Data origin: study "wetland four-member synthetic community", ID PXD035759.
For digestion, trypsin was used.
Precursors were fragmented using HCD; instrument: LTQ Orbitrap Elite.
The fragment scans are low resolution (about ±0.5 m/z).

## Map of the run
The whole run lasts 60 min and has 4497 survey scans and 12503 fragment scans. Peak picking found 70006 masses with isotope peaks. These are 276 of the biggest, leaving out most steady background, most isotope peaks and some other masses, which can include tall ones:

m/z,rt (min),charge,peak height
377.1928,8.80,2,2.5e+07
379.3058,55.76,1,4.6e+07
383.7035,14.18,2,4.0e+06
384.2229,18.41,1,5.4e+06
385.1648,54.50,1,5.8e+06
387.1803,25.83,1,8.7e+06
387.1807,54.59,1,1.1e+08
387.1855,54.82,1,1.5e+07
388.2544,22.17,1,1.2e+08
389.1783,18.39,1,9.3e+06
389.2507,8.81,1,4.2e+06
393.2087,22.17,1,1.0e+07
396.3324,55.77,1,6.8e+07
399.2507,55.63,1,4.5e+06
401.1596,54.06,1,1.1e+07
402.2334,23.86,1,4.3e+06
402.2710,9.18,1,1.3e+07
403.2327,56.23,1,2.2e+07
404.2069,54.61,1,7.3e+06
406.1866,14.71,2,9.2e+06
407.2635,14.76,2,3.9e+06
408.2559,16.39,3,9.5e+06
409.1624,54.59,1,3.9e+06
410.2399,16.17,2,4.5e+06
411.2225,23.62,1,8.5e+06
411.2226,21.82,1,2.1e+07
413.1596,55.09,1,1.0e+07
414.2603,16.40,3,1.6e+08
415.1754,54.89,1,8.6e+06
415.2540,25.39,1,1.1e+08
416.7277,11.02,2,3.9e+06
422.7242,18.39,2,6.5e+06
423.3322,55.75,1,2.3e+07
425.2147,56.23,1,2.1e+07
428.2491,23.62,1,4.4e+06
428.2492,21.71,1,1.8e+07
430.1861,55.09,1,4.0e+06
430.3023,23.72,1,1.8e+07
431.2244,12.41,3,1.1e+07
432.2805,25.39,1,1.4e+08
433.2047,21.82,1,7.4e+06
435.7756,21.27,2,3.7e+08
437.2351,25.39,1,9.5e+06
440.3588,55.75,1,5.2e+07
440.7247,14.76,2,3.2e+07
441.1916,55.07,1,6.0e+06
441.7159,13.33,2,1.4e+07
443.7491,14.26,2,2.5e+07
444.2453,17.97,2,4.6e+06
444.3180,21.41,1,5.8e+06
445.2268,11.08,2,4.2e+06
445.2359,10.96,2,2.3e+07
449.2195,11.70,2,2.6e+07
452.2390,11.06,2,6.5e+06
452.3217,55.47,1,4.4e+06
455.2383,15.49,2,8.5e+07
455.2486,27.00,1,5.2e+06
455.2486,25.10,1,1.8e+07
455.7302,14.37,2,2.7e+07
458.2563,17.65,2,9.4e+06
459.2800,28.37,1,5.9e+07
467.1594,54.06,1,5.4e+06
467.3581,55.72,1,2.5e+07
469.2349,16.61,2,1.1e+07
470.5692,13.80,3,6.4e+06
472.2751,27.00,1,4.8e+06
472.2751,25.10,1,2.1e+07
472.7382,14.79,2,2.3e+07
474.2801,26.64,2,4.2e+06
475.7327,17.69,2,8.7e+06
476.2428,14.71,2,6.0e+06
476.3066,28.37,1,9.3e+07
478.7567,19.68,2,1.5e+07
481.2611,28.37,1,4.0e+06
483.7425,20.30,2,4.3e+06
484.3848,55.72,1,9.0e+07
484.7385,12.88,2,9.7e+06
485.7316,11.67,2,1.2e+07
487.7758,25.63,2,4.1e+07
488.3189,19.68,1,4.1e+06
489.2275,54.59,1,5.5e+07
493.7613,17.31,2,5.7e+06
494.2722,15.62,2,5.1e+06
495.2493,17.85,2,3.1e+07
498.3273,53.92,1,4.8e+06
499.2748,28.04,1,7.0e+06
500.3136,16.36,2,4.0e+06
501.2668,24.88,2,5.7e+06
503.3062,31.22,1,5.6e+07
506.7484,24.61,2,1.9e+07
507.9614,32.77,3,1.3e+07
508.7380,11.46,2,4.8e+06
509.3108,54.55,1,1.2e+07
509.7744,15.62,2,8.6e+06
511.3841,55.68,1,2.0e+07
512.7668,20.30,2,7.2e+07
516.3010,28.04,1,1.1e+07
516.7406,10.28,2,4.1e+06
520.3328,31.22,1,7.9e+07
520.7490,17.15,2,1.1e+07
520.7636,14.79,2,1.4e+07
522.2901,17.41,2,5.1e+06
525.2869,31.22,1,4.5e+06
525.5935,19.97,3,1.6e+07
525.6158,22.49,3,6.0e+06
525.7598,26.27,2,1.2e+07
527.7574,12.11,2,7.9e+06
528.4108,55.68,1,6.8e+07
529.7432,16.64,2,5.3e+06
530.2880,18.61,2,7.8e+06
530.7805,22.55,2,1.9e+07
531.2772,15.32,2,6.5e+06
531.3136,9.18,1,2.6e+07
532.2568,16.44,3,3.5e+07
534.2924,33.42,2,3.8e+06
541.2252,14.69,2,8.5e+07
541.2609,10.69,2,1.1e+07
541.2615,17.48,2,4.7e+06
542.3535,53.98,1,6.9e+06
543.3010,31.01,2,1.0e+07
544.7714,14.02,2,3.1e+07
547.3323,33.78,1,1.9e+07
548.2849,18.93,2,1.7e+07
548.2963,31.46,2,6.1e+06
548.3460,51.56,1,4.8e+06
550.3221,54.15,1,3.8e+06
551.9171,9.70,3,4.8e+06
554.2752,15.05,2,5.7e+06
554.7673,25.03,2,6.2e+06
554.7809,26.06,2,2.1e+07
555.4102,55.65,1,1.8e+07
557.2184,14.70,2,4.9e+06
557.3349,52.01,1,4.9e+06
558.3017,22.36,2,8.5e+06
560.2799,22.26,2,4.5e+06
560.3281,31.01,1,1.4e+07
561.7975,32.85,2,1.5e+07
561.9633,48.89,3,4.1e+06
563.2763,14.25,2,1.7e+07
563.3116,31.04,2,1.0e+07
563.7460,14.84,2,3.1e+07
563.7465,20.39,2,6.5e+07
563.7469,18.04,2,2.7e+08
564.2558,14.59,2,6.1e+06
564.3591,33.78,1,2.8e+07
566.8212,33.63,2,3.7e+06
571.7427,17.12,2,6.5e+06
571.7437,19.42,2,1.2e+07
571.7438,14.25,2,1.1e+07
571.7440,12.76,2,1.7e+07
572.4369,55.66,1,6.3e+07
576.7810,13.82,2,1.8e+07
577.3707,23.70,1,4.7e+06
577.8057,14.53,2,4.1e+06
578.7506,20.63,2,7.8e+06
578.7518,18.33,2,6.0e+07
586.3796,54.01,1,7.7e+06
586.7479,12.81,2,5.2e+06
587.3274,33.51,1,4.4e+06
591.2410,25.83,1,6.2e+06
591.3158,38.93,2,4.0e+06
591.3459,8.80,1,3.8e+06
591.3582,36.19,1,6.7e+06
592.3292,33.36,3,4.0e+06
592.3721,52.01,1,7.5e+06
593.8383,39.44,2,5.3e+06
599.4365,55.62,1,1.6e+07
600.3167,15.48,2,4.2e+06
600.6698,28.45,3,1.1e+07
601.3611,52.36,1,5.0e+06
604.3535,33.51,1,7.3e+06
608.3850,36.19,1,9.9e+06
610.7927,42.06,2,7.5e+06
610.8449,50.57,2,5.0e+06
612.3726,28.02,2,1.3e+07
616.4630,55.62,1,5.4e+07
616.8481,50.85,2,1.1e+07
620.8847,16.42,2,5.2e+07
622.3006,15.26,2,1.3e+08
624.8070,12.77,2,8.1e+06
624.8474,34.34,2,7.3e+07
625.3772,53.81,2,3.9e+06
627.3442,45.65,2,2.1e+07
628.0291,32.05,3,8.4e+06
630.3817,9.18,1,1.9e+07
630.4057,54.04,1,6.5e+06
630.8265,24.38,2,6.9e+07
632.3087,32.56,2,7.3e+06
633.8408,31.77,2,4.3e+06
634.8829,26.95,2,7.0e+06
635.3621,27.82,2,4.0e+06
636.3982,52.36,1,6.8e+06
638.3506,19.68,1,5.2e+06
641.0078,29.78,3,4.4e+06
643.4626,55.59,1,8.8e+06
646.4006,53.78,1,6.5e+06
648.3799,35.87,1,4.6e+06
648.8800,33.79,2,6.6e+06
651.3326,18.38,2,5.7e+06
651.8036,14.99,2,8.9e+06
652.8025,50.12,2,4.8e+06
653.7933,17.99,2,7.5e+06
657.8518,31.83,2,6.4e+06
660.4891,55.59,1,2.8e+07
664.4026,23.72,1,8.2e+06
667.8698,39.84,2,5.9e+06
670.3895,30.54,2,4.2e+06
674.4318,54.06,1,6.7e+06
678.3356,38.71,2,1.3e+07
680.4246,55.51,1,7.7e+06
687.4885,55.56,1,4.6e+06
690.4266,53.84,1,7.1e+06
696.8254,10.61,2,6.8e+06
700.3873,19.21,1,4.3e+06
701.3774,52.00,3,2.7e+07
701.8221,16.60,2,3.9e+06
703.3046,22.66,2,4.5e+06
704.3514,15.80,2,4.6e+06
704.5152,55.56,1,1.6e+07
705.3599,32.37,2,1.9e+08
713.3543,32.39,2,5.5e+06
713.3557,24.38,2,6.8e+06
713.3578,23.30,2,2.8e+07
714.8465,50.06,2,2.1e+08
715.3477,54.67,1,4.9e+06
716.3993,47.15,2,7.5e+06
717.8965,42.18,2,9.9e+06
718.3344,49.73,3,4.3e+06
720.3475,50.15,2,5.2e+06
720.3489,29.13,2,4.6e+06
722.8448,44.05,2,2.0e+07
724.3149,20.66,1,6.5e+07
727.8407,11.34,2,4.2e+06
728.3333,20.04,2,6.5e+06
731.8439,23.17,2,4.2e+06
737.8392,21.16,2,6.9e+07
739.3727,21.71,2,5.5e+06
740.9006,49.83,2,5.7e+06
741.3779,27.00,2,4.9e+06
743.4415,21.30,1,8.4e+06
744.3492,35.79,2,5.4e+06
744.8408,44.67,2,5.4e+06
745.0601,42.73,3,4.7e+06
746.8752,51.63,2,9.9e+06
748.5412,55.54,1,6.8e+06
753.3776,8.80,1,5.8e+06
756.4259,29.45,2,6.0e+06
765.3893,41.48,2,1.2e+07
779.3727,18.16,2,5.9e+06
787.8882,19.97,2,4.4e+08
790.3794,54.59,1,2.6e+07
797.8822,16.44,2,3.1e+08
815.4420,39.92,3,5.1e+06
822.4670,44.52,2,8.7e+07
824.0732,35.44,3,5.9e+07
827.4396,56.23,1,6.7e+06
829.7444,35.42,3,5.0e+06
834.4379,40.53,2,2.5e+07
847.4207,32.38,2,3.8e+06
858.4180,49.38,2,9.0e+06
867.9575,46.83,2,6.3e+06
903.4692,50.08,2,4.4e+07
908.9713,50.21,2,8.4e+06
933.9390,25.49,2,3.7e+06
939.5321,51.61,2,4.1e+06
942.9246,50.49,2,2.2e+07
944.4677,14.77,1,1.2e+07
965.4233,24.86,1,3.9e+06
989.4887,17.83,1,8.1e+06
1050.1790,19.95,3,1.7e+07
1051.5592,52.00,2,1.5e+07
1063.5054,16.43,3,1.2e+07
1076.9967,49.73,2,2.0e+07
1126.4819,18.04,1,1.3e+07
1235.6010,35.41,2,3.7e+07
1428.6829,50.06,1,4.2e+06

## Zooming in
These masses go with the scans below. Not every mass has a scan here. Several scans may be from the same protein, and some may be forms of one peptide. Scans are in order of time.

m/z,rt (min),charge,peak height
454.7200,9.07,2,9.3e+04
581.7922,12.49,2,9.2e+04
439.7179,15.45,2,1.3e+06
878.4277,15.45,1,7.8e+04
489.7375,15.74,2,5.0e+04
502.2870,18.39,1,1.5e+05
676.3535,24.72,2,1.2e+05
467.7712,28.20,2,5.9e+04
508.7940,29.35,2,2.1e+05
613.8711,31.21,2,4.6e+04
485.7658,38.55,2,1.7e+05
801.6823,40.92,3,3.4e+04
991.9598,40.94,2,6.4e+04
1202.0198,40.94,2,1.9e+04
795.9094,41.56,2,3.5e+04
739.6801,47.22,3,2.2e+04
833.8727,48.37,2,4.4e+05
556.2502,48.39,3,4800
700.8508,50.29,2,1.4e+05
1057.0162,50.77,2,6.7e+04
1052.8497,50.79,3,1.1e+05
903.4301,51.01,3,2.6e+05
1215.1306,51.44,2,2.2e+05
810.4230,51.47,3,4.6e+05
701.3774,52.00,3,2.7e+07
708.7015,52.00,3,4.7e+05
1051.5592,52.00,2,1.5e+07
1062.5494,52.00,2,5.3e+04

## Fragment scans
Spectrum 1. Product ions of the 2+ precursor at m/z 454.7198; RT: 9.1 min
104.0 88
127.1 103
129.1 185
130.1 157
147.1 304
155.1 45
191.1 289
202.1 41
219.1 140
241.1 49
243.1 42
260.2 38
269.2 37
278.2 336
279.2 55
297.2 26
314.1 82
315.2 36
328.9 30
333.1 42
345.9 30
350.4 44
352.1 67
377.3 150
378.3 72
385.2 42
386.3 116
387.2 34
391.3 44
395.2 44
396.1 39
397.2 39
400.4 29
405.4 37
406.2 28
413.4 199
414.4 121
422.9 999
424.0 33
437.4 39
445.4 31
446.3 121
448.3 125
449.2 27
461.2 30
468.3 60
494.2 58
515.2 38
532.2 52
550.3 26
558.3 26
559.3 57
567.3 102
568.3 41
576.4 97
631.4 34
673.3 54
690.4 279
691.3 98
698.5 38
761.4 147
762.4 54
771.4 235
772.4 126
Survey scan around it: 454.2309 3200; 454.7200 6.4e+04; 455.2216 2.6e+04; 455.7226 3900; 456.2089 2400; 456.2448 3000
Rank 1: M[Oxidation]ANQAVMK
Reliability: almost certain
From: Large ribosomal subunit protein bL20 (rplT, B8I169)
Peak annotations:
* 278.2 = y2
* 147.1 = y1
* 191.1 = a2
* 690.4 = y6
* 129.1 = y1-H2O
* 377.3 = y3
* 761.4 = y7
* 219.1 = b2
* 448.3 = y4
* 691.3 = y6 M+1
* 576.4 = y5
* 104.0 = immonium M
* 673.3 = y6-NH3
* 532.2 = b5
* 333.1 = b3
* 260.2 = y2-H2O
* 515.2 = b5-NH3
* 631.4 = b6
* 461.2 = b4
* 449.2 = y4 M+1
* 558.3 = y5-H2O

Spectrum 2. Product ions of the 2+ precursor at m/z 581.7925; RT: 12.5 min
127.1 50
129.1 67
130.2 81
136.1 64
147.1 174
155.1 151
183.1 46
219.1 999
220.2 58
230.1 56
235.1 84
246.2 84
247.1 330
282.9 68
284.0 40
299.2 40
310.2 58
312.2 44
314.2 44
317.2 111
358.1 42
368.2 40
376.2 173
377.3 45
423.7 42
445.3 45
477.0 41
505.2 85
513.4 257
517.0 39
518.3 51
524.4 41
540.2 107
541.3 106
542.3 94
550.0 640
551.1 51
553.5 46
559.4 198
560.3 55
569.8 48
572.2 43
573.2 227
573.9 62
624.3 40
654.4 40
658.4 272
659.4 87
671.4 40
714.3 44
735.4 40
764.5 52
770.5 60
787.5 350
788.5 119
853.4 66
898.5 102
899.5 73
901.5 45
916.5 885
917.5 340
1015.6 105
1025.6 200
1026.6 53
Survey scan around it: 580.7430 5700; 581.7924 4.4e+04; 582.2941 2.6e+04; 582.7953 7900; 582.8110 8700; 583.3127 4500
Rank 1: M[Oxidation]VEEVNQAVK
Reliability: almost certain
From: Methyl-accepting chemotaxis sensory transducer (Ccel_2237, B8I4S5)
Peak annotations:
* 219.1 = a2
* 916.5 = y8
* 787.5 = y7
* 917.5 = y8 M+1
* 247.1 = b2
* 658.4 = y6
* 559.4 = y5
* 147.1 = y1
* 376.2 = b3
* 788.5 = y7 M+1
* 317.2 = y3
* 1015.6 = y9
* 898.5 = y8-H2O
* 659.4 = y6 M+1
* 505.2 = b4
* 246.2 = y2
* 130.2 = y1-NH3
* 129.1 = y1-H2O
* 770.5 = y7-NH3
* 560.3 = y5 M+1
* 377.3 = b3 M+1
* 445.3 = y4
* 358.1 = b3-H2O
* 299.2 = y3-H2O

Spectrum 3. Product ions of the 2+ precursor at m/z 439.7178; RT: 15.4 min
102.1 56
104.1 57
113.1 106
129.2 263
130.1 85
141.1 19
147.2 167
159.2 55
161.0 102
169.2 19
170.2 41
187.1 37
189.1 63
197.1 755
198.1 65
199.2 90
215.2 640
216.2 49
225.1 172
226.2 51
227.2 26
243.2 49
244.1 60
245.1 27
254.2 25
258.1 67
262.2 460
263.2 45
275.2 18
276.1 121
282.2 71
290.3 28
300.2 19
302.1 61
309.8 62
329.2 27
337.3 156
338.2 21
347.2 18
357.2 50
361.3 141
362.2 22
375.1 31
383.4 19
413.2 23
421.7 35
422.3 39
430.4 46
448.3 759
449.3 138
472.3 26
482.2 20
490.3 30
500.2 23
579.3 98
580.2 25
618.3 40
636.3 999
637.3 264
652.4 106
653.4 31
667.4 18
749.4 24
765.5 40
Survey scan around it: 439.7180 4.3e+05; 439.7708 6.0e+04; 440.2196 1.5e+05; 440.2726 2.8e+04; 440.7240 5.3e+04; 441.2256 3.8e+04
Rank 1: EIGMSVDK
Reliability: almost certain
From: RNA polymerase sigma factor SigA (sigA, B8I6N1)
Peak annotations:
* 636.3 = y6
* 448.3 = y4
* 215.2 = a2
* 262.2 = y2
* 637.3 = y6 M+1
* 129.2 = y1-H2O
* 225.1 = b2-H2O
* 147.2 = y1
* 361.3 = y3
* 449.3 = y4 M+1
* 579.3 = y5
* 282.2 = b3-H2O
* 244.1 = y2-H2O
* 104.1 = immonium M
* 102.1 = a1
* 243.2 = b2
* 618.3 = y6-H2O
* 490.3 = a5
* 580.2 = y5 M+1
* 749.4 = y7
* 413.2 = b4-H2O
* 500.2 = b5-H2O
* 362.2 = y3 M+1
* 300.2 = b3

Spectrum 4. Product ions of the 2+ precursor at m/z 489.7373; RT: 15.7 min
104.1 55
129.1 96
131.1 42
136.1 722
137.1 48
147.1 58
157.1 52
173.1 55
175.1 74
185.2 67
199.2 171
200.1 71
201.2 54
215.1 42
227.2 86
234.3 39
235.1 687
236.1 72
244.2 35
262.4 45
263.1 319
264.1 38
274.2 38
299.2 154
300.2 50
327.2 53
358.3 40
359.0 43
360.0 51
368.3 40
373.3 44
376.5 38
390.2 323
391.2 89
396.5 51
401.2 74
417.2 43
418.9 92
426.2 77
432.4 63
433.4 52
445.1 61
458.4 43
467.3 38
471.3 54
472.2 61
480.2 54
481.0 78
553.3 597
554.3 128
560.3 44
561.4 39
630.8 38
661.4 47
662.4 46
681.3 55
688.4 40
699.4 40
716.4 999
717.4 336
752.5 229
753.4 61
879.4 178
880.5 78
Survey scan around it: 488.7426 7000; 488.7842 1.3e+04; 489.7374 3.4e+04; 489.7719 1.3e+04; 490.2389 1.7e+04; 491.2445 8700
Rank 1: VYYYGTGR
Reliability: almost certain
From: Small ribosomal subunit protein uS9 (rpsI, B8I816)
Peak annotations:
* 716.4 = y6
* 136.1 = immonium Y
* 235.1 = a2
* 553.3 = y5
* 717.4 = y6 M+1
* 390.2 = y4
* 263.1 = b2
* 879.4 = y7
* 554.3 = y5 M+1
* 391.2 = y4 M+1
* 880.5 = y7 M+1
* 426.2 = b3
* 175.1 = y1
* 157.1 = y1-H2O
* 373.3 = y4-NH3
* 215.1 = y2-NH3
* 699.4 = y6-NH3

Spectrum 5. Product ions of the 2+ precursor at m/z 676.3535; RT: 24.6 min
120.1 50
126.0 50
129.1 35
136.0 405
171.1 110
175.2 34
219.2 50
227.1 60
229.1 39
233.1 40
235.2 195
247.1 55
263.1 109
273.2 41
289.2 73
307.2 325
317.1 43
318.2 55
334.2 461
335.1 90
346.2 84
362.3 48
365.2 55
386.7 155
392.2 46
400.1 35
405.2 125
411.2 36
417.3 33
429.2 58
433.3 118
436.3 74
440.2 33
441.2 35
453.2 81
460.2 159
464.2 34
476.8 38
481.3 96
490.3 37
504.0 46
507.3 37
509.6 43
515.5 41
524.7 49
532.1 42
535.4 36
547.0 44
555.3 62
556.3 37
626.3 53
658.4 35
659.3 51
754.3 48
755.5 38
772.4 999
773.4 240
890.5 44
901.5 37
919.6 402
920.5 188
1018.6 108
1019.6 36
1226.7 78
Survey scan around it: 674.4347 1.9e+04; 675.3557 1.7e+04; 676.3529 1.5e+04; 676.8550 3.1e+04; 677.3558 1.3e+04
Rank 1: VAYVFPGQGSQAK
Reliability: almost certain
From: [acyl-carrier-protein] S-malonyltransferase (Ccel_0854, B8I8J3)
Peak annotations:
* 772.4 = y8
* 334.2 = b3
* 136.0 = immonium Y
* 919.6 = y9
* 773.4 = y8 M+1
* 920.5 = y9 M+1
* 460.2 = y9^2+
* 386.7 = y8^2+
* 405.2 = a4
* 433.3 = y4 or b4
* 171.1 = b2
* 1018.6 = y10
* 346.2 = y3
* 120.1 = immonium F
* 754.3 = y8-H2O
* 490.3 = y5
* 1019.6 = y10 M+1
* 129.1 = y1-H2O
* 658.4 = y7-NH3

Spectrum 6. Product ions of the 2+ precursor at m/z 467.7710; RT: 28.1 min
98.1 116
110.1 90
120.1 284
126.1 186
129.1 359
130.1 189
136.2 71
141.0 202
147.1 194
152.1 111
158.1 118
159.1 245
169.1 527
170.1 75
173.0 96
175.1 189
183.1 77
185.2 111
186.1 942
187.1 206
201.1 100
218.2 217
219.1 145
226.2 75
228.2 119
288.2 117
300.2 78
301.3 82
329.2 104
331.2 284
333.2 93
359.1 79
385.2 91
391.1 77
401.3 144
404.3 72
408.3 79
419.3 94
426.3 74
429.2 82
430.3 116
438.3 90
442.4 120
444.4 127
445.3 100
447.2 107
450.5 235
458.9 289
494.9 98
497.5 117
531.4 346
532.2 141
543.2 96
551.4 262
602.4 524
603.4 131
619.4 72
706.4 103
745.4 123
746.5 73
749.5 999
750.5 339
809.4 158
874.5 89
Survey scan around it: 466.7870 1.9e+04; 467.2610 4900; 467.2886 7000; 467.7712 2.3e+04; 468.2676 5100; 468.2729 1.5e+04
Rank 1: GQFASILAK
Reliability: almost certain
From: S-layer domain protein (Ccel_2783, B8I7L0)
Peak annotations:
* 749.5 = y7
* 186.1 = b2
* 169.1 = b2-NH3
* 602.4 = y6
* 129.1 = y1-H2O
* 531.4 = y5
* 750.5 = y7 M+1
* 458.9 = parent-H2O^2+
* 331.2 = y3
* 120.1 = immonium F
* 218.2 = y2
* 147.1 = y1
* 532.2 = y5 M+1
* 603.4 = y6 M+1
* 444.4 = y4
* 158.1 = a2
* 201.1 = y2-NH3
* 333.2 = b3
* 426.3 = y4-H2O
* 404.3 = b4

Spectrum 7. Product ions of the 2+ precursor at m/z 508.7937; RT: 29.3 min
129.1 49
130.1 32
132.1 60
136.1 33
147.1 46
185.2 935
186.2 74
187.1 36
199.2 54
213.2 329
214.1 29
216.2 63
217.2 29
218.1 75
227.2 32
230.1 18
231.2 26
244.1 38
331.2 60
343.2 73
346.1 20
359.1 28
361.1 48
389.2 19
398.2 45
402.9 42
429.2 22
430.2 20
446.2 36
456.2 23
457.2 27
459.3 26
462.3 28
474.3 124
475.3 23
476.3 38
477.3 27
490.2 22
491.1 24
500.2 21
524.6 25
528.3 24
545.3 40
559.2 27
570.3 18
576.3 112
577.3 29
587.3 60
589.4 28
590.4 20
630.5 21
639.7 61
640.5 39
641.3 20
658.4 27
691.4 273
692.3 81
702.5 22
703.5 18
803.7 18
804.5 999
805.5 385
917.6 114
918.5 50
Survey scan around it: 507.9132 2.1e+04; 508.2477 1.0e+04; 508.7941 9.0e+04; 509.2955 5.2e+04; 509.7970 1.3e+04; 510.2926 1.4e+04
Rank 1: VIIDNMIAK
Reliability: almost certain
From: cellulase (Ccel_0920, B8I8Q5)
Peak annotations:
* 804.5 = y7
* 185.2 = a2
* 805.5 = y7 M+1
* 213.2 = b2
* 691.4 = y6
* 917.6 = y8
* 576.3 = y5
* 692.3 = y6 M+1
* 218.1 = y2
* 331.2 = y3
* 918.5 = y8 M+1
* 129.1 = y1-H2O
* 147.1 = y1
* 577.3 = y5 M+1
* 462.3 = y4
* 658.4 = a6
* 459.3 = y8^2+

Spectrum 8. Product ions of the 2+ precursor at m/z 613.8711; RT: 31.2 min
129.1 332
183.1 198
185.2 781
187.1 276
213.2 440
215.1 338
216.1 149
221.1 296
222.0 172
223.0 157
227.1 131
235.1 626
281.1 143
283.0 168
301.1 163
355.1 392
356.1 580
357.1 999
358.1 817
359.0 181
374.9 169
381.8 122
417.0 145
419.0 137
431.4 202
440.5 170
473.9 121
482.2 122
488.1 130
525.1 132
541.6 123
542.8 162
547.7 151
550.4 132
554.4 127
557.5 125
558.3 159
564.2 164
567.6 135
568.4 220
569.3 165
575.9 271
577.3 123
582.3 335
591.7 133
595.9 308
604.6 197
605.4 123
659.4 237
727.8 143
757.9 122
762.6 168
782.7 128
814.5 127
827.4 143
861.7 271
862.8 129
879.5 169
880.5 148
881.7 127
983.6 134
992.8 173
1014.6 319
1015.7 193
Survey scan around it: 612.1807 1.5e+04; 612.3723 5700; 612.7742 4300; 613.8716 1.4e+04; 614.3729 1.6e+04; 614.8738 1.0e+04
Rank 1: VIVKQPLTLTD
Reliability: almost certain
From: Small ribosomal subunit protein uS9 (rpsI, B8I816)
Peak annotations:
* 185.2 = a2
* 235.1 = y2
* 213.2 = b2
* 1014.6 = y9
* 659.4 = y6
* 568.4 = b5
* 1015.7 = y9 M+1
* 992.8 = b9
* 440.5 = b4 or b8^2+
* 879.5 = b8
* 550.4 = b5-H2O

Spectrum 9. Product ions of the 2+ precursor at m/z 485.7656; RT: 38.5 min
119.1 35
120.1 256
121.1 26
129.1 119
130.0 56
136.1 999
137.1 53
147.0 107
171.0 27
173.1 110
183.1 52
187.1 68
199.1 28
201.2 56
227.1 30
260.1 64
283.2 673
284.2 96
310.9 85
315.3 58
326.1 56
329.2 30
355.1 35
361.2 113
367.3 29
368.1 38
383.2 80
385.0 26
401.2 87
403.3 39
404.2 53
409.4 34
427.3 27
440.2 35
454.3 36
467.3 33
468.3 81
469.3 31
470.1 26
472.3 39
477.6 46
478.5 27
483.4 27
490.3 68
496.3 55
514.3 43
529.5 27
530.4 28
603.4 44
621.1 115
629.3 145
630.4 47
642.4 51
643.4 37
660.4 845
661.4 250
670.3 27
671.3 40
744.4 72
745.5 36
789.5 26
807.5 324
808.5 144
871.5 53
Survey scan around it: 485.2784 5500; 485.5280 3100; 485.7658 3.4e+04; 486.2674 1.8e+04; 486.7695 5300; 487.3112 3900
Rank 1: YFGLETLK
Reliability: almost certain
From: Small ribosomal subunit protein uS9 (rpsI, B8I816)
Peak annotations:
* 660.4 = y6
* 283.2 = a2
* 807.5 = y7
* 120.1 = immonium F
* 661.4 = y6 M+1
* 808.5 = y7 M+1
* 129.1 = y1-H2O
* 361.2 = y3
* 147.0 = y1
* 310.9 = b2
* 490.3 = y4
* 260.1 = y2
* 642.4 = y6-H2O
* 603.4 = y5
* 472.3 = y4-H2O
* 368.1 = b3
* 789.5 = y7-H2O

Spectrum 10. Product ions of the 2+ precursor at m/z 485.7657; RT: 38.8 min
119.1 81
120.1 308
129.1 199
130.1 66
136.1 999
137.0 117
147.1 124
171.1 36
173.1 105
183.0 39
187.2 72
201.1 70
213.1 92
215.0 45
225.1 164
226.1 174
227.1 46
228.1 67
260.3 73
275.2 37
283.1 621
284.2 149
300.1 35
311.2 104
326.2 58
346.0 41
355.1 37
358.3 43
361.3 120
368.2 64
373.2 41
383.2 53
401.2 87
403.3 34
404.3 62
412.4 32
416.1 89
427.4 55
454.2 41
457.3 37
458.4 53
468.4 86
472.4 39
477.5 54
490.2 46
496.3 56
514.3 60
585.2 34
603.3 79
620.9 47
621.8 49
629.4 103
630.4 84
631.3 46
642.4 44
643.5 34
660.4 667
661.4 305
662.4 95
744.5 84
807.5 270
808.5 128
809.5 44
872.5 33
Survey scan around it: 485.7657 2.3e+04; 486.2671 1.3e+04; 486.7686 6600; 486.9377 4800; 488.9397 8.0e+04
Same precursor as scan 9 and at about the same time. Recurring here: that scan's b3, y1, y2, y3, y4, y5, y6 and y7.
Rank 1: YFGLETLK
Reliability: almost certain
From: Small ribosomal subunit protein uS9 (rpsI, B8I816)
Peak annotations:
* 660.4 = y6
* 283.1 = a2
* 120.1 = immonium F
* 661.4 = y6 M+1
* 807.5 = y7
* 129.1 = y1-H2O
* 808.5 = y7 M+1
* 147.1 = y1
* 361.3 = y3
* 311.2 = b2
* 603.3 = y5
* 260.3 = y2
* 368.2 = b3
* 490.2 = y4
* 642.4 = y6-H2O
* 472.4 = y4-H2O

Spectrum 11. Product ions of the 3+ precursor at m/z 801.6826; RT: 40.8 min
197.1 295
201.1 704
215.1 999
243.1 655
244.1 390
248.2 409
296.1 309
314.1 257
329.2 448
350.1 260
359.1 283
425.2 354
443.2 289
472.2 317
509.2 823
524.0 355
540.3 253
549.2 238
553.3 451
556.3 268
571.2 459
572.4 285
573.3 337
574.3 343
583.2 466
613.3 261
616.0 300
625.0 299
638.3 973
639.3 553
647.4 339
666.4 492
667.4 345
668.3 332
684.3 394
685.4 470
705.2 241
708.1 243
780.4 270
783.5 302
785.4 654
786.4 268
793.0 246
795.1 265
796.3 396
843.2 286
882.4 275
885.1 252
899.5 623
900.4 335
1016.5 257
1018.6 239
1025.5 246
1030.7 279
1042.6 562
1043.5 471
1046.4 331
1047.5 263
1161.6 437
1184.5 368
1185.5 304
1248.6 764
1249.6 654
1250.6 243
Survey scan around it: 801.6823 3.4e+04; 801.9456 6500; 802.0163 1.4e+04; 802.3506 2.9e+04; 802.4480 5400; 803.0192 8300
Rank 1: ELAEQLNEDISDM[Oxidation]NFENM[Oxidation]TK
Reliability: almost certain
From: Uncharacterized protein (Ccel_3409, B8I1R2)
Peak annotations:
* 215.1 = a2
* 638.3 = y5
* 509.2 = y4
* 1248.6 = y10
* 243.1 = b2
* 1249.6 = y10 M+1
* 785.4 = y6
* 899.5 = y7
* 1042.6 = b9
* 666.4 = b6-H2O
* 1043.5 = b9 M+1
* 571.2 = b5
* 1161.6 = y9
* 248.2 = y2
* 684.3 = b6
* 425.2 = b4-H2O
* 900.4 = y7 M+1
* 1046.4 = y8
* 625.0 = y10^2+
* 443.2 = b4
* 882.4 = y7-NH3
* 780.4 = b7-H2O
* 786.4 = y6 M+1
* 1047.5 = y8 M+1
* 314.1 = b3
* 1025.5 = b9-NH3

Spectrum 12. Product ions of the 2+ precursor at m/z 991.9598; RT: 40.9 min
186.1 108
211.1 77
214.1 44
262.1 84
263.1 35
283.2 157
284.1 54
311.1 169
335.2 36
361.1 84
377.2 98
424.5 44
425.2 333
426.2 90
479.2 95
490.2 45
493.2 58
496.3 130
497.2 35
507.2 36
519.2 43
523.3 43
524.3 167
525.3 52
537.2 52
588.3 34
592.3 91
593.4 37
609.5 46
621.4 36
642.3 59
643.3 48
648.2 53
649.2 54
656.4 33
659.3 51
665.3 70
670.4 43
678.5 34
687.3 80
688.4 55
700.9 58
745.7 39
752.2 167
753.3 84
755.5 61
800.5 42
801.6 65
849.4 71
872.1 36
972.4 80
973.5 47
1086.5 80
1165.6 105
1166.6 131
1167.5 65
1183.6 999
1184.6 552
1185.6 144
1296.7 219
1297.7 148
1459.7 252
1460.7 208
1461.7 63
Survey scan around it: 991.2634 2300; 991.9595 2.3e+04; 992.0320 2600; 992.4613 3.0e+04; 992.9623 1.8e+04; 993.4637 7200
Rank 1: YFNVYLPNGYSQSDTSK
Reliability: almost certain
From: cellulase (Ccel_0920, B8I8Q5)
Peak annotations:
* 1183.6 = y11
* 1184.6 = y11 M+1
* 425.2 = b3
* 1459.7 = y13
* 1296.7 = y12
* 1460.7 = y13 M+1
* 311.1 = b2
* 524.3 = b4
* 752.2 = y7
* 283.2 = a2
* 1297.7 = y12 M+1
* 1166.6 = y11-NH3
* 496.3 = a4
* 1165.6 = y11-H2O
* 592.3 = y11^2+
* 426.2 = b3 M+1
* 753.3 = y7 M+1
* 687.3 = b5
* 1086.5 = y10
* 972.4 = y9
* 665.3 = y6
* 1167.5 = y11-NH3 M+1
* 537.2 = y5
* 525.3 = b4 M+1
* 659.3 = a5
* 973.5 = y9 M+1
* 670.4 = b5-NH3
* 800.5 = b6
* 507.2 = b4-NH3
* 335.2 = y3

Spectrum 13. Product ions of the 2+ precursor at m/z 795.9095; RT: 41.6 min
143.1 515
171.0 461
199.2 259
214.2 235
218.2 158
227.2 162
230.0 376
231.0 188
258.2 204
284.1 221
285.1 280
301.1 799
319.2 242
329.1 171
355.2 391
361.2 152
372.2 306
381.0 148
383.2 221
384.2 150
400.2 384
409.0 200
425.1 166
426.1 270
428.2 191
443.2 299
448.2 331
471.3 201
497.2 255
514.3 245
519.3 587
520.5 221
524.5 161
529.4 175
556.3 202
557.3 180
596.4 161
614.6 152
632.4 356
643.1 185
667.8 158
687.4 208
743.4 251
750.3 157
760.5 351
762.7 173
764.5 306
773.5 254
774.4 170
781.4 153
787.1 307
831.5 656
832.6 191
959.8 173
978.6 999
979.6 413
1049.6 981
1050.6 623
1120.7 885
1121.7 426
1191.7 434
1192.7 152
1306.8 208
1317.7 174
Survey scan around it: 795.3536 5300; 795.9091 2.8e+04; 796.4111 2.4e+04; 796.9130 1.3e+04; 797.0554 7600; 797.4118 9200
Rank 1: AVNDAAAFAQLAETAK
Reliability: almost certain
From: Large ribosomal subunit protein bL20 (rplT, B8I169)
Peak annotations:
* 978.6 = y9
* 1049.6 = y10
* 1120.7 = y11
* 831.5 = y8
* 1050.6 = y10 M+1
* 519.3 = y5
* 143.1 = a2
* 171.0 = b2
* 1191.7 = y12
* 1121.7 = y11 M+1
* 979.6 = y9 M+1
* 400.2 = b4
* 632.4 = y6
* 760.5 = y7
* 448.2 = y4
* 787.1 = parent-H2O^2+
* 443.2 = a5
* 285.1 = b3
* 743.4 = b8-NH3
* 514.3 = a6
* 319.2 = y3
* 383.2 = b4-NH3
* 520.5 = y5 M+1
* 1306.8 = y13
* 471.3 = b5
* 832.6 = y8 M+1
* 596.4 = b7-NH3 or y12^2+
* 218.2 = y2
* 1192.7 = y12 M+1

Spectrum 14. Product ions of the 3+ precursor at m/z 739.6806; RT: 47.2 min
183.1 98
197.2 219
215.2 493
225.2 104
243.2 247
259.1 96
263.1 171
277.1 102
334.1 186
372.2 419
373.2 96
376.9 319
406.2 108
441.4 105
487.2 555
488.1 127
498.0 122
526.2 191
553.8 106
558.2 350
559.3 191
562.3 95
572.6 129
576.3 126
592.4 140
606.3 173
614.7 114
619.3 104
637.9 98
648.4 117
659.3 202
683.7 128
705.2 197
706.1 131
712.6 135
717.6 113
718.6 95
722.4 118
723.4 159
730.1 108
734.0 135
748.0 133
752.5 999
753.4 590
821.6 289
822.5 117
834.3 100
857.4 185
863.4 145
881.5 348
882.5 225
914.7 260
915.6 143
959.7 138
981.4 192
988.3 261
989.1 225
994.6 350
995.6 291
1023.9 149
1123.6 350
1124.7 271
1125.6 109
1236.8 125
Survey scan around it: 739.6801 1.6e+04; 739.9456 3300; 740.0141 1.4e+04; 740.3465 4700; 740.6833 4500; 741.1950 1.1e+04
Rank 1: EIM[Oxidation]DAFEEIELEPEHIEK
Reliability: almost certain
From: RNA polymerase sigma factor SigA (sigA, B8I6N1)
Peak annotations:
* 752.5 = y6
* 753.4 = y6 M+1
* 487.2 = b4-H2O
* 215.2 = a2
* 994.6 = y8
* 558.2 = b5-H2O
* 1123.6 = y9
* 881.5 = y7
* 376.9 = y6^2+
* 821.6 = y13^2+
* 1124.7 = y9 M+1
* 988.3 = y16^2+
* 914.7 = y15^2+
* 243.2 = b2
* 882.5 = y7 M+1
* 981.4 = b8
* 526.2 = y4
* 723.4 = b6
* 748.0 = y12^2+
* 683.7 = y11^2+
* 488.1 = b4-H2O M+1
* 576.3 = b5
* 1236.8 = y10
* 498.0 = y8^2+
* 441.4 = y7^2+
* 225.2 = b2-H2O
* 562.3 = y9^2+

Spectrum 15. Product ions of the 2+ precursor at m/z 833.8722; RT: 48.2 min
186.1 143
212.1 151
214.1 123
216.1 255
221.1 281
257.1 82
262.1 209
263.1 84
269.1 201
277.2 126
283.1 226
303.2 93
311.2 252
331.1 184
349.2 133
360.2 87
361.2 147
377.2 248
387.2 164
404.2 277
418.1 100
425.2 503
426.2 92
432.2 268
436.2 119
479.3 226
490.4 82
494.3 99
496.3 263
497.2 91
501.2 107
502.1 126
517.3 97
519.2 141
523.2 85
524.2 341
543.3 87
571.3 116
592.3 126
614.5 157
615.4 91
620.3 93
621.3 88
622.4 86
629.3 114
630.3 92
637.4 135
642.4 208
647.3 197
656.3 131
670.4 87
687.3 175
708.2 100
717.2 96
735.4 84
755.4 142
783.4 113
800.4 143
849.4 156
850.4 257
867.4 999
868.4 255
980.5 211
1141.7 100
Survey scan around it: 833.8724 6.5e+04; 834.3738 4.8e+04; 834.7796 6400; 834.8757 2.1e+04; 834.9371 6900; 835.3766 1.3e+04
Compared with scan 12, this peptide measures about 316.18 Da lighter. Shared peaks include scan 12's b2, b3, b4, b5 and b6. Shifted by that mass: scan 12's y5 to 221.1 (y2 here), y6 to 349.2 (y3 here), y7 to 436.2 (y4 here), y9 to 656.3 (y6 here), y11 to 867.4 (y8 here).
Rank 1: YFNVYLPNGYSQSD
Reliability: almost certain
From: cellulase (Ccel_0920, B8I8Q5)
Peak annotations:
* 867.4 = y8
* 425.2 = b3
* 524.2 = b4
* 221.1 = y2
* 496.3 = a4
* 850.4 = y8-NH3
* 868.4 = y8 M+1
* 311.2 = b2
* 283.1 = a2
* 980.5 = y9
* 331.1 = y3-H2O
* 687.3 = b5
* 849.4 = y8-H2O
* 800.4 = b6
* 349.2 = y3
* 656.3 = y6
* 436.2 = y4
* 783.4 = b6-NH3
* 418.1 = y4-H2O
* 426.2 = b3 M+1
* 670.4 = b5-NH3

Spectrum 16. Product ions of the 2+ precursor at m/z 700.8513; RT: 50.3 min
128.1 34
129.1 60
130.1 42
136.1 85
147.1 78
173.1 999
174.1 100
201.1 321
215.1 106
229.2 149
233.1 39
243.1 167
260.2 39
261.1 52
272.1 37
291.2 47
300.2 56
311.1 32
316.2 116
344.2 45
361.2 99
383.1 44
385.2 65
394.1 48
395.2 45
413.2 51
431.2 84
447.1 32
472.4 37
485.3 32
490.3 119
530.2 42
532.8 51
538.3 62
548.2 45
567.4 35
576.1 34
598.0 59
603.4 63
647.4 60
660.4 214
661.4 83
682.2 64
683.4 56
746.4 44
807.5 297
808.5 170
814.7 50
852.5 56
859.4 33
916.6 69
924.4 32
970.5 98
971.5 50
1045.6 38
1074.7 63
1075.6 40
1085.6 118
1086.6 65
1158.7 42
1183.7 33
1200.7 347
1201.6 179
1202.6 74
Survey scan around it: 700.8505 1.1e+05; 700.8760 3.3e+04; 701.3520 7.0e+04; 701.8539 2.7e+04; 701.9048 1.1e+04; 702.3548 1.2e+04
Against scan 10, the neutral mass is about 430.17 Da heavier. Shared peaks include that scan's y1, y2, y3, y4, y5, y6 and y7.
Rank 1: SLDDYFGLETLK
Reliability: almost certain
From: Small ribosomal subunit protein uS9 (rpsI, B8I816)
Peak annotations:
* 173.1 = a2
* 1200.7 = y10
* 201.1 = b2
* 807.5 = y7
* 660.4 = y6
* 1201.6 = y10 M+1
* 808.5 = y7 M+1
* 243.1 = y2-NH3
* 490.3 = y4
* 1085.6 = y9
* 316.2 = b3
* 361.2 = y3
* 970.5 = y8
* 136.1 = immonium Y
* 431.2 = b4
* 661.4 = y6 M+1
* 147.1 = y1
* 1086.6 = y9 M+1
* 603.4 = y5
* 129.1 = y1-H2O
* 413.2 = b4-H2O
* 971.5 = y8 M+1
* 344.2 = y3-NH3
* 260.2 = y2
* 472.4 = y4-H2O
* 1183.7 = y10-NH3

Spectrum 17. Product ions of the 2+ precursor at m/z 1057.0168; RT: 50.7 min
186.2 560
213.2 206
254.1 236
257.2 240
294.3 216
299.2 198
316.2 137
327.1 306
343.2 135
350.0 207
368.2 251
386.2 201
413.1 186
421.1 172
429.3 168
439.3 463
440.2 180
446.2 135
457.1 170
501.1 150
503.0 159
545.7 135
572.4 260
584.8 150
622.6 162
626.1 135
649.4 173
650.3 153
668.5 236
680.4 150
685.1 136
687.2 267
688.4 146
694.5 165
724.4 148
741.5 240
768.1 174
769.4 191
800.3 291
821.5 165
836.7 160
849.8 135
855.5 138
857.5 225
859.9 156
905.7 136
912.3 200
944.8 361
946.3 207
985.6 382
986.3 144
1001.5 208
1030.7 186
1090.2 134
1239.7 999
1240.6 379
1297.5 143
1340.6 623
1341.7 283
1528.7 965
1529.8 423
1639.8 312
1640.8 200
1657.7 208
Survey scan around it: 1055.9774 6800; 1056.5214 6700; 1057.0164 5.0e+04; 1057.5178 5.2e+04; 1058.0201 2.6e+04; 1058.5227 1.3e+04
Rank 1: ANASLQGMTPQTILDYDFK
Reliability: almost certain
From: inorganic diphosphatase (Ccel_0248, B8I555)
Peak annotations:
* 1239.7 = y10
* 1528.7 = y13
* 1340.6 = y11
* 186.2 = b2
* 439.3 = b5-H2O
* 1529.8 = y13 M+1
* 1240.6 = y10 M+1
* 1639.8 = y14-NH3
* 327.1 = b4-NH3
* 800.3 = y6
* 1341.7 = y11 M+1
* 687.2 = y5
* 572.4 = y4
* 257.2 = b3
* 857.5 = b9-NH3
* 294.3 = y2
* 1640.8 = y14-NH3 M+1
* 457.1 = b5
* 429.3 = a5
* 688.4 = y5 M+1
* 316.2 = a4

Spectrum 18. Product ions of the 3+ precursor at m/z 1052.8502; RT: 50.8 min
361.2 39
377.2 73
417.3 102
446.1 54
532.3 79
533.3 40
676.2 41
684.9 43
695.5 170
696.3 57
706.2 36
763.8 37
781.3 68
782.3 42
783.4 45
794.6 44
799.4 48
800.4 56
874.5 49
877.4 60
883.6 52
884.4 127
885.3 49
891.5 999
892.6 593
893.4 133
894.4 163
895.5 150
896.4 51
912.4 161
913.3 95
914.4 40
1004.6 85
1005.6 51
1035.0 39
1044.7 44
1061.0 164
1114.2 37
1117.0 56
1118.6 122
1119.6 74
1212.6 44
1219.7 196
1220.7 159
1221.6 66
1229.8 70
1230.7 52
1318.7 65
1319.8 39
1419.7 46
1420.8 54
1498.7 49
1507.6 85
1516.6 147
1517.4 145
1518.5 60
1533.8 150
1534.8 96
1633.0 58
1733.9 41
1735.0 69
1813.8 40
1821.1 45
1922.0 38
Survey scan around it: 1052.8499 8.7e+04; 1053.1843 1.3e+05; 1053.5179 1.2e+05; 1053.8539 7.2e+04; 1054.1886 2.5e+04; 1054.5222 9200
Rank 1: unassigned

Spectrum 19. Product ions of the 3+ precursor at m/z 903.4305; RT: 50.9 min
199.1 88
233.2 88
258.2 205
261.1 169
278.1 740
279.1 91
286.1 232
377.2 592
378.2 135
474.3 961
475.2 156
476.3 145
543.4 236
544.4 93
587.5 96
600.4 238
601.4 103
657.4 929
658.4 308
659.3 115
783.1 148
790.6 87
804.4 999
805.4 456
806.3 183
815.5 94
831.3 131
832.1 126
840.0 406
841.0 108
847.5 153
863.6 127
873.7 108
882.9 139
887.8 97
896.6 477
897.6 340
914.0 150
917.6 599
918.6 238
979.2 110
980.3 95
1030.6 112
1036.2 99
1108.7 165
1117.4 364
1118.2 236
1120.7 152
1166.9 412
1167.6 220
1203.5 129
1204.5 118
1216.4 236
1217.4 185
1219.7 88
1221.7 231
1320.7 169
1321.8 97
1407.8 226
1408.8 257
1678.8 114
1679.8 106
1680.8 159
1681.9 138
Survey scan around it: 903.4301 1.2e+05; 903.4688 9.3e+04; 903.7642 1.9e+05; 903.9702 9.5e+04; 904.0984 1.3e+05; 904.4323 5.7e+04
Rank 1: YNVVYLMHGGGEDENLLFGGPGQNK
Reliability: almost certain
From: cellulase (Ccel_0920, B8I8Q5)
Peak annotations:
* 804.4 = y8
* 657.4 = y7
* 278.1 = b2
* 917.6 = y9
* 377.2 = b3
* 896.6 = b16^2+
* 805.4 = y8 M+1
* 1166.9 = y22^2+
* 840.0 = b15^2+
* 1117.4 = y21^2+
* 658.4 = y7 M+1
* 918.6 = y9 M+1
* 600.4 = y6
* 543.4 = y5
* 1216.4 = y23^2+
* 261.1 = y2 or b2-NH3
* 1320.7 = b12
* 783.1 = b14^2+
* 378.2 = b3 M+1
* 1678.8 = b15
* 1030.6 = y10
* 979.2 = y19^2+
* 1679.8 = b15 M+1
* 601.4 = y6 M+1
* 1321.8 = b12 M+1
* 544.4 = y5 M+1

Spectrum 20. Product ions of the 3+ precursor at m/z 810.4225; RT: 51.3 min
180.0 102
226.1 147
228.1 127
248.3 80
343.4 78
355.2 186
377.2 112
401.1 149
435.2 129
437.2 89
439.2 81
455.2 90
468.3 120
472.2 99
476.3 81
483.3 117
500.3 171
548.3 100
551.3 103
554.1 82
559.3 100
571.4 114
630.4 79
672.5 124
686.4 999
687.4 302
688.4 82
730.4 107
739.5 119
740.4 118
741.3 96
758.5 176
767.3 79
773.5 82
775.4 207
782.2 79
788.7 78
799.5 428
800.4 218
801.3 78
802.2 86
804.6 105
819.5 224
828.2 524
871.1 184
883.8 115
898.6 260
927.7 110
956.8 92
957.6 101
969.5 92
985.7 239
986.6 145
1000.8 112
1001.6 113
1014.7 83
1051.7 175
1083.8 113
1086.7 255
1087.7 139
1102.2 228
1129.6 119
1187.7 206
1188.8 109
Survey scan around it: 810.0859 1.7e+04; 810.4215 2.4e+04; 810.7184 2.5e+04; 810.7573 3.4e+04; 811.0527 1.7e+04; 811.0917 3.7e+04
Rank 1: GNNDVAGFPQELTTSVIPLVETK
Reliability: almost certain
From: cellulase (Ccel_0920, B8I8Q5)
Peak annotations:
* 686.4 = y6
* 828.2 = y15^2+
* 799.5 = y7
* 687.4 = y6 M+1
* 898.6 = y8
* 1086.7 = y10
* 985.7 = y9
* 800.4 = y7 M+1
* 775.4 = b8
* 1187.7 = y11
* 500.3 = b5
* 401.1 = b4
* 986.6 = y9 M+1
* 1087.7 = y10 M+1
* 672.5 = b13^2+
* 1129.6 = b11
* 571.4 = y5-H2O or b6
* 377.2 = y3
* 1188.8 = y11 M+1
* 804.6 = parent-H2O^3+
* 472.2 = a5
* 476.3 = y4
* 248.3 = y2

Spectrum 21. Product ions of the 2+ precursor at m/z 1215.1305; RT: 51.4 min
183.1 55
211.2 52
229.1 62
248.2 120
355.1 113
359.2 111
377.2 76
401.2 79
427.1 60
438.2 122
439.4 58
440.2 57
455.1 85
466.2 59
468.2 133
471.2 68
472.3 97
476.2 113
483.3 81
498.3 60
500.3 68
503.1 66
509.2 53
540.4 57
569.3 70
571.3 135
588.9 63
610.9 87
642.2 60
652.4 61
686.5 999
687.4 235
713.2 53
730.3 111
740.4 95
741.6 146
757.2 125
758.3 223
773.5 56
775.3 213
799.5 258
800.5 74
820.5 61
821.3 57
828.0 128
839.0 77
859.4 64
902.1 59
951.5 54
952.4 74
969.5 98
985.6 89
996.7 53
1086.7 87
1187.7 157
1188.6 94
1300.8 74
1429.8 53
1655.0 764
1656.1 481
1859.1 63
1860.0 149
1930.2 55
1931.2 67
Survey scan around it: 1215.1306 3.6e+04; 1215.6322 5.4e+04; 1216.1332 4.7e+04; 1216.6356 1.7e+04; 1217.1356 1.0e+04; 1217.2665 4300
Same neutral mass as scan 20, at another charge and at about the same time. Recurring here: that scan's y3, y4, y6, y7, y9, y10, y11 and y15^2+.
Rank 1: GNNDVAGFPQELTTSVIPLVETK
Reliability: almost certain
From: cellulase (Ccel_0920, B8I8Q5)
Peak annotations:
* 686.5 = y6
* 1655.0 = y15
* 1656.1 = y15 M+1
* 799.5 = y7
* 687.4 = y6 M+1
* 758.3 = b8-NH3
* 775.3 = b8
* 1187.7 = y11
* 571.3 = b6
* 828.0 = y15^2+
* 248.2 = y2
* 476.2 = y4
* 359.2 = y3-H2O
* 472.3 = a5
* 1188.6 = y11 M+1
* 985.6 = y9
* 1086.7 = y10
* 483.3 = b5-NH3
* 401.2 = b4
* 377.2 = y3
* 1300.8 = y12
* 800.5 = y7 M+1
* 500.3 = b5
* 1931.2 = y18 M+1
* 1859.1 = y17
* 1930.2 = y18
* 1429.8 = y13

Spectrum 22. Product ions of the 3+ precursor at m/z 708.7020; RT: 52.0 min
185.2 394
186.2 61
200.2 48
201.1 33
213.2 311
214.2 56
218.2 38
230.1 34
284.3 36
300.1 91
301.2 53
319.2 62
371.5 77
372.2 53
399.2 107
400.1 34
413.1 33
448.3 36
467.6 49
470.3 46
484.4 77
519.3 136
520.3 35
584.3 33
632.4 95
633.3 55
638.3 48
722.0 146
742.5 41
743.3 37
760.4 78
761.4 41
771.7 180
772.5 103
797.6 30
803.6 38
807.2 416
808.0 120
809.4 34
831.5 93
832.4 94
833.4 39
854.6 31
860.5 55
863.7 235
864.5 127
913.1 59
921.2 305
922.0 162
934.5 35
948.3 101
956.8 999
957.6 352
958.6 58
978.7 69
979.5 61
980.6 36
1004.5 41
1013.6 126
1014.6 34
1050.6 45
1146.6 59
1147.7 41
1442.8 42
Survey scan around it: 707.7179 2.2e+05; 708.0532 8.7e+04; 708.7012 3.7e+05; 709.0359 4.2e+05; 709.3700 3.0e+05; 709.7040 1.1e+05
Compared with scan 13, the neutral mass is about 533.28 Da heavier. Recurring here: that scan's y2, y3, y4, y5, y6, y7, y8 and y9. Moved by the same mass: that scan's b5 to 1004.5 (b10 here).
Rank 1: VLADLAVNDAAAFAQLAETAK with a sodium ion in place of a proton (+21.982 Da) (unlocalised)
Reliability: highly likely
From: Large ribosomal subunit protein bL20 (rplT, B8I169)
Peak annotations:
* 956.8 = y19^2+
* 807.2 = y16^2+
* 185.2 = a2
* 213.2 = b2
* 921.2 = y18^2+
* 863.7 = y17^2+
* 771.7 = y15^2+
* 722.0 = y14^2+
* 519.3 = y5
* 399.2 = b4
* 632.4 = y6
* 831.5 = y8
* 760.4 = y7
* 484.4 = a5
* 978.7 = y9
* 319.2 = y3
* 1146.6 = b12
* 1442.8 = y14
* 1147.7 = b12 M+1
* 742.5 = y7-H2O
* 761.4 = y7 M+1
* 1004.5 = b10
* 218.2 = y2
* 803.6 = b16^2+
* 448.3 = y4
* 284.3 = b3
* 520.3 = y5 M+1
* 400.1 = b4 M+1
* 854.6 = y17-H2O^2+

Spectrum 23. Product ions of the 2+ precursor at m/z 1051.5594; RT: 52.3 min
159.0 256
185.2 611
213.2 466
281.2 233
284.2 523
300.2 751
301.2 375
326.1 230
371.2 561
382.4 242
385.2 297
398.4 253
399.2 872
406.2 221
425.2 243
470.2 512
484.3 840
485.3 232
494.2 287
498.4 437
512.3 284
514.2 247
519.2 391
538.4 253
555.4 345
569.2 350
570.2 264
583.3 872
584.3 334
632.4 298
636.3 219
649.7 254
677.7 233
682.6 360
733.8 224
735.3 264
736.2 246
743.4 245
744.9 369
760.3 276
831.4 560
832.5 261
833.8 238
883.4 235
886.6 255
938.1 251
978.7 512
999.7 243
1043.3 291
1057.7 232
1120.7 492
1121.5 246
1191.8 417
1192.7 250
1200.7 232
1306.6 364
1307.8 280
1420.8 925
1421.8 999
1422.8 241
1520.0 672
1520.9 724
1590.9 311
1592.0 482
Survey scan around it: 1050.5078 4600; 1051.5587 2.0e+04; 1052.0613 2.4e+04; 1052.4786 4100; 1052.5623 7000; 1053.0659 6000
Against scan 22, the neutral mass is about 21.98 Da lighter. Shared peaks include that scan's b2, b3, b4, y5, y6, y7, y8 and y9. Shifted by that mass: that scan's y14 to 1420.8.
Rank 1: VLADLAVNDAAAFAQLAETAK
Reliability: almost certain
From: Large ribosomal subunit protein bL20 (rplT, B8I169)
Peak annotations:
* 1421.8 = y14 M+1
* 1420.8 = y14
* 399.2 = b4
* 583.3 = b6
* 484.3 = a5
* 1520.9 = y15 M+1
* 1520.0 = y15
* 185.2 = a2
* 831.4 = y8
* 284.2 = b3
* 978.7 = y9
* 1120.7 = y11
* 213.2 = b2
* 1191.8 = y12
* 519.2 = y5
* 1306.6 = y13
* 682.6 = b7
* 555.4 = a6
* 584.3 = b6 M+1
* 1590.9 = y16
* 632.4 = y6
* 494.2 = b5-H2O
* 512.3 = b5
* 1307.8 = y13 M+1
* 760.3 = y7
* 832.5 = y8 M+1
* 1192.7 = y12 M+1
* 1121.5 = y11 M+1
* 743.4 = y7-NH3
* 883.4 = a9

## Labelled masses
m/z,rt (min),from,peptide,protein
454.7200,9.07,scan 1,M[Oxidation]ANQAVMK,rplT
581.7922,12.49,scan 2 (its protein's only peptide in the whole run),M[Oxidation]VEEVNQAVK,Methyl-accepting chemotaxis sensory transducer (B8I4S5) (rests on one peptide)
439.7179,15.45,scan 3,EIGMSVDK,sigA
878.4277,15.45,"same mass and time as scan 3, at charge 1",EIGMSVDK,sigA
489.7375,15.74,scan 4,VYYYGTGR,rpsI
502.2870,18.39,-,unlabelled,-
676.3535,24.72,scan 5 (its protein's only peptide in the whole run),VAYVFPGQGSQAK,[acyl-carrier-protein] S-malonyltransferase (B8I8J3) (rests on one peptide)
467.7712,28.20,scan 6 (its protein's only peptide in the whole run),GQFASILAK,S-layer domain protein (B8I7L0) (rests on one peptide)
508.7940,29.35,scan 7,VIIDNMIAK,cellulase (B8I8Q5)
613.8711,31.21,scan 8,VIVKQPLTLTD,rpsI
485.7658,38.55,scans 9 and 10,YFGLETLK,rpsI
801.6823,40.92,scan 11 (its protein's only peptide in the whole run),ELAEQLNEDISDM[Oxidation]NFENM[Oxidation]TK,Uncharacterized protein (B8I1R2) (rests on one peptide)
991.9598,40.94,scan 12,YFNVYLPNGYSQSDTSK,cellulase (B8I8Q5)
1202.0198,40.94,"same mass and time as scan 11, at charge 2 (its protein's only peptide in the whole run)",ELAEQLNEDISDM[Oxidation]NFENM[Oxidation]TK,Uncharacterized protein (B8I1R2) (rests on one peptide)
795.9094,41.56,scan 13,AVNDAAAFAQLAETAK,rplT
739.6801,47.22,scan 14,EIM[Oxidation]DAFEEIELEPEHIEK,sigA
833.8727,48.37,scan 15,YFNVYLPNGYSQSD,cellulase (B8I8Q5)
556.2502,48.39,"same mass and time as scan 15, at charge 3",YFNVYLPNGYSQSD,cellulase (B8I8Q5)
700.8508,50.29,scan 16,SLDDYFGLETLK,rpsI
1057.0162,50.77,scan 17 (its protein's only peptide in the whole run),ANASLQGMTPQTILDYDFK,inorganic diphosphatase (B8I555) (rests on one peptide)
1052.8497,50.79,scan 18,unlabelled,-
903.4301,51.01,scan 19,YNVVYLMHGGGEDENLLFGGPGQNK,cellulase (B8I8Q5)
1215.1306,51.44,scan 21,GNNDVAGFPQELTTSVIPLVETK,cellulase (B8I8Q5)
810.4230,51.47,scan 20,GNNDVAGFPQELTTSVIPLVETK,cellulase (B8I8Q5)
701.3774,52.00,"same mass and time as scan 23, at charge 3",VLADLAVNDAAAFAQLAETAK,rplT
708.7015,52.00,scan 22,"VLADLAVNDAAAFAQLAETAK and a sodium ion in place of a proton (+21.982 Da), position not fixed by the fragments",rplT
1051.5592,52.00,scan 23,VLADLAVNDAAAFAQLAETAK,rplT
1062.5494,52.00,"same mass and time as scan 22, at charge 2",VLADLAVNDAAAFAQLAETAK + a sodium ion in place of a proton (+21.982 Da) (site open),rplT

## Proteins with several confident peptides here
- Scans 1, 13, 22 and 23: 3 peptides of Large ribosomal subunit protein bL20 (rplT, B8I169). These scans cover residues 34-41 and 94-114 of its 117 residues.
- Scans 3 and 14: 2 peptides of RNA polymerase sigma factor SigA (sigA, B8I6N1). These scans cover residues 29-46 and 233-240 of its 359 residues.
- Scans 4, 8, 9, 10 and 16: 4 peptides of Small ribosomal subunit protein uS9 (rpsI, B8I816). These scans cover residues 4-11 and 34-56 of its 130 residues.
- Scans 7, 12, 15, 19, 20 and 21: 5 peptides of cellulase (Ccel_0920, B8I8Q5). These scans cover residues 71-87, 89-113, 117-125 and 141-163 of its 391 residues.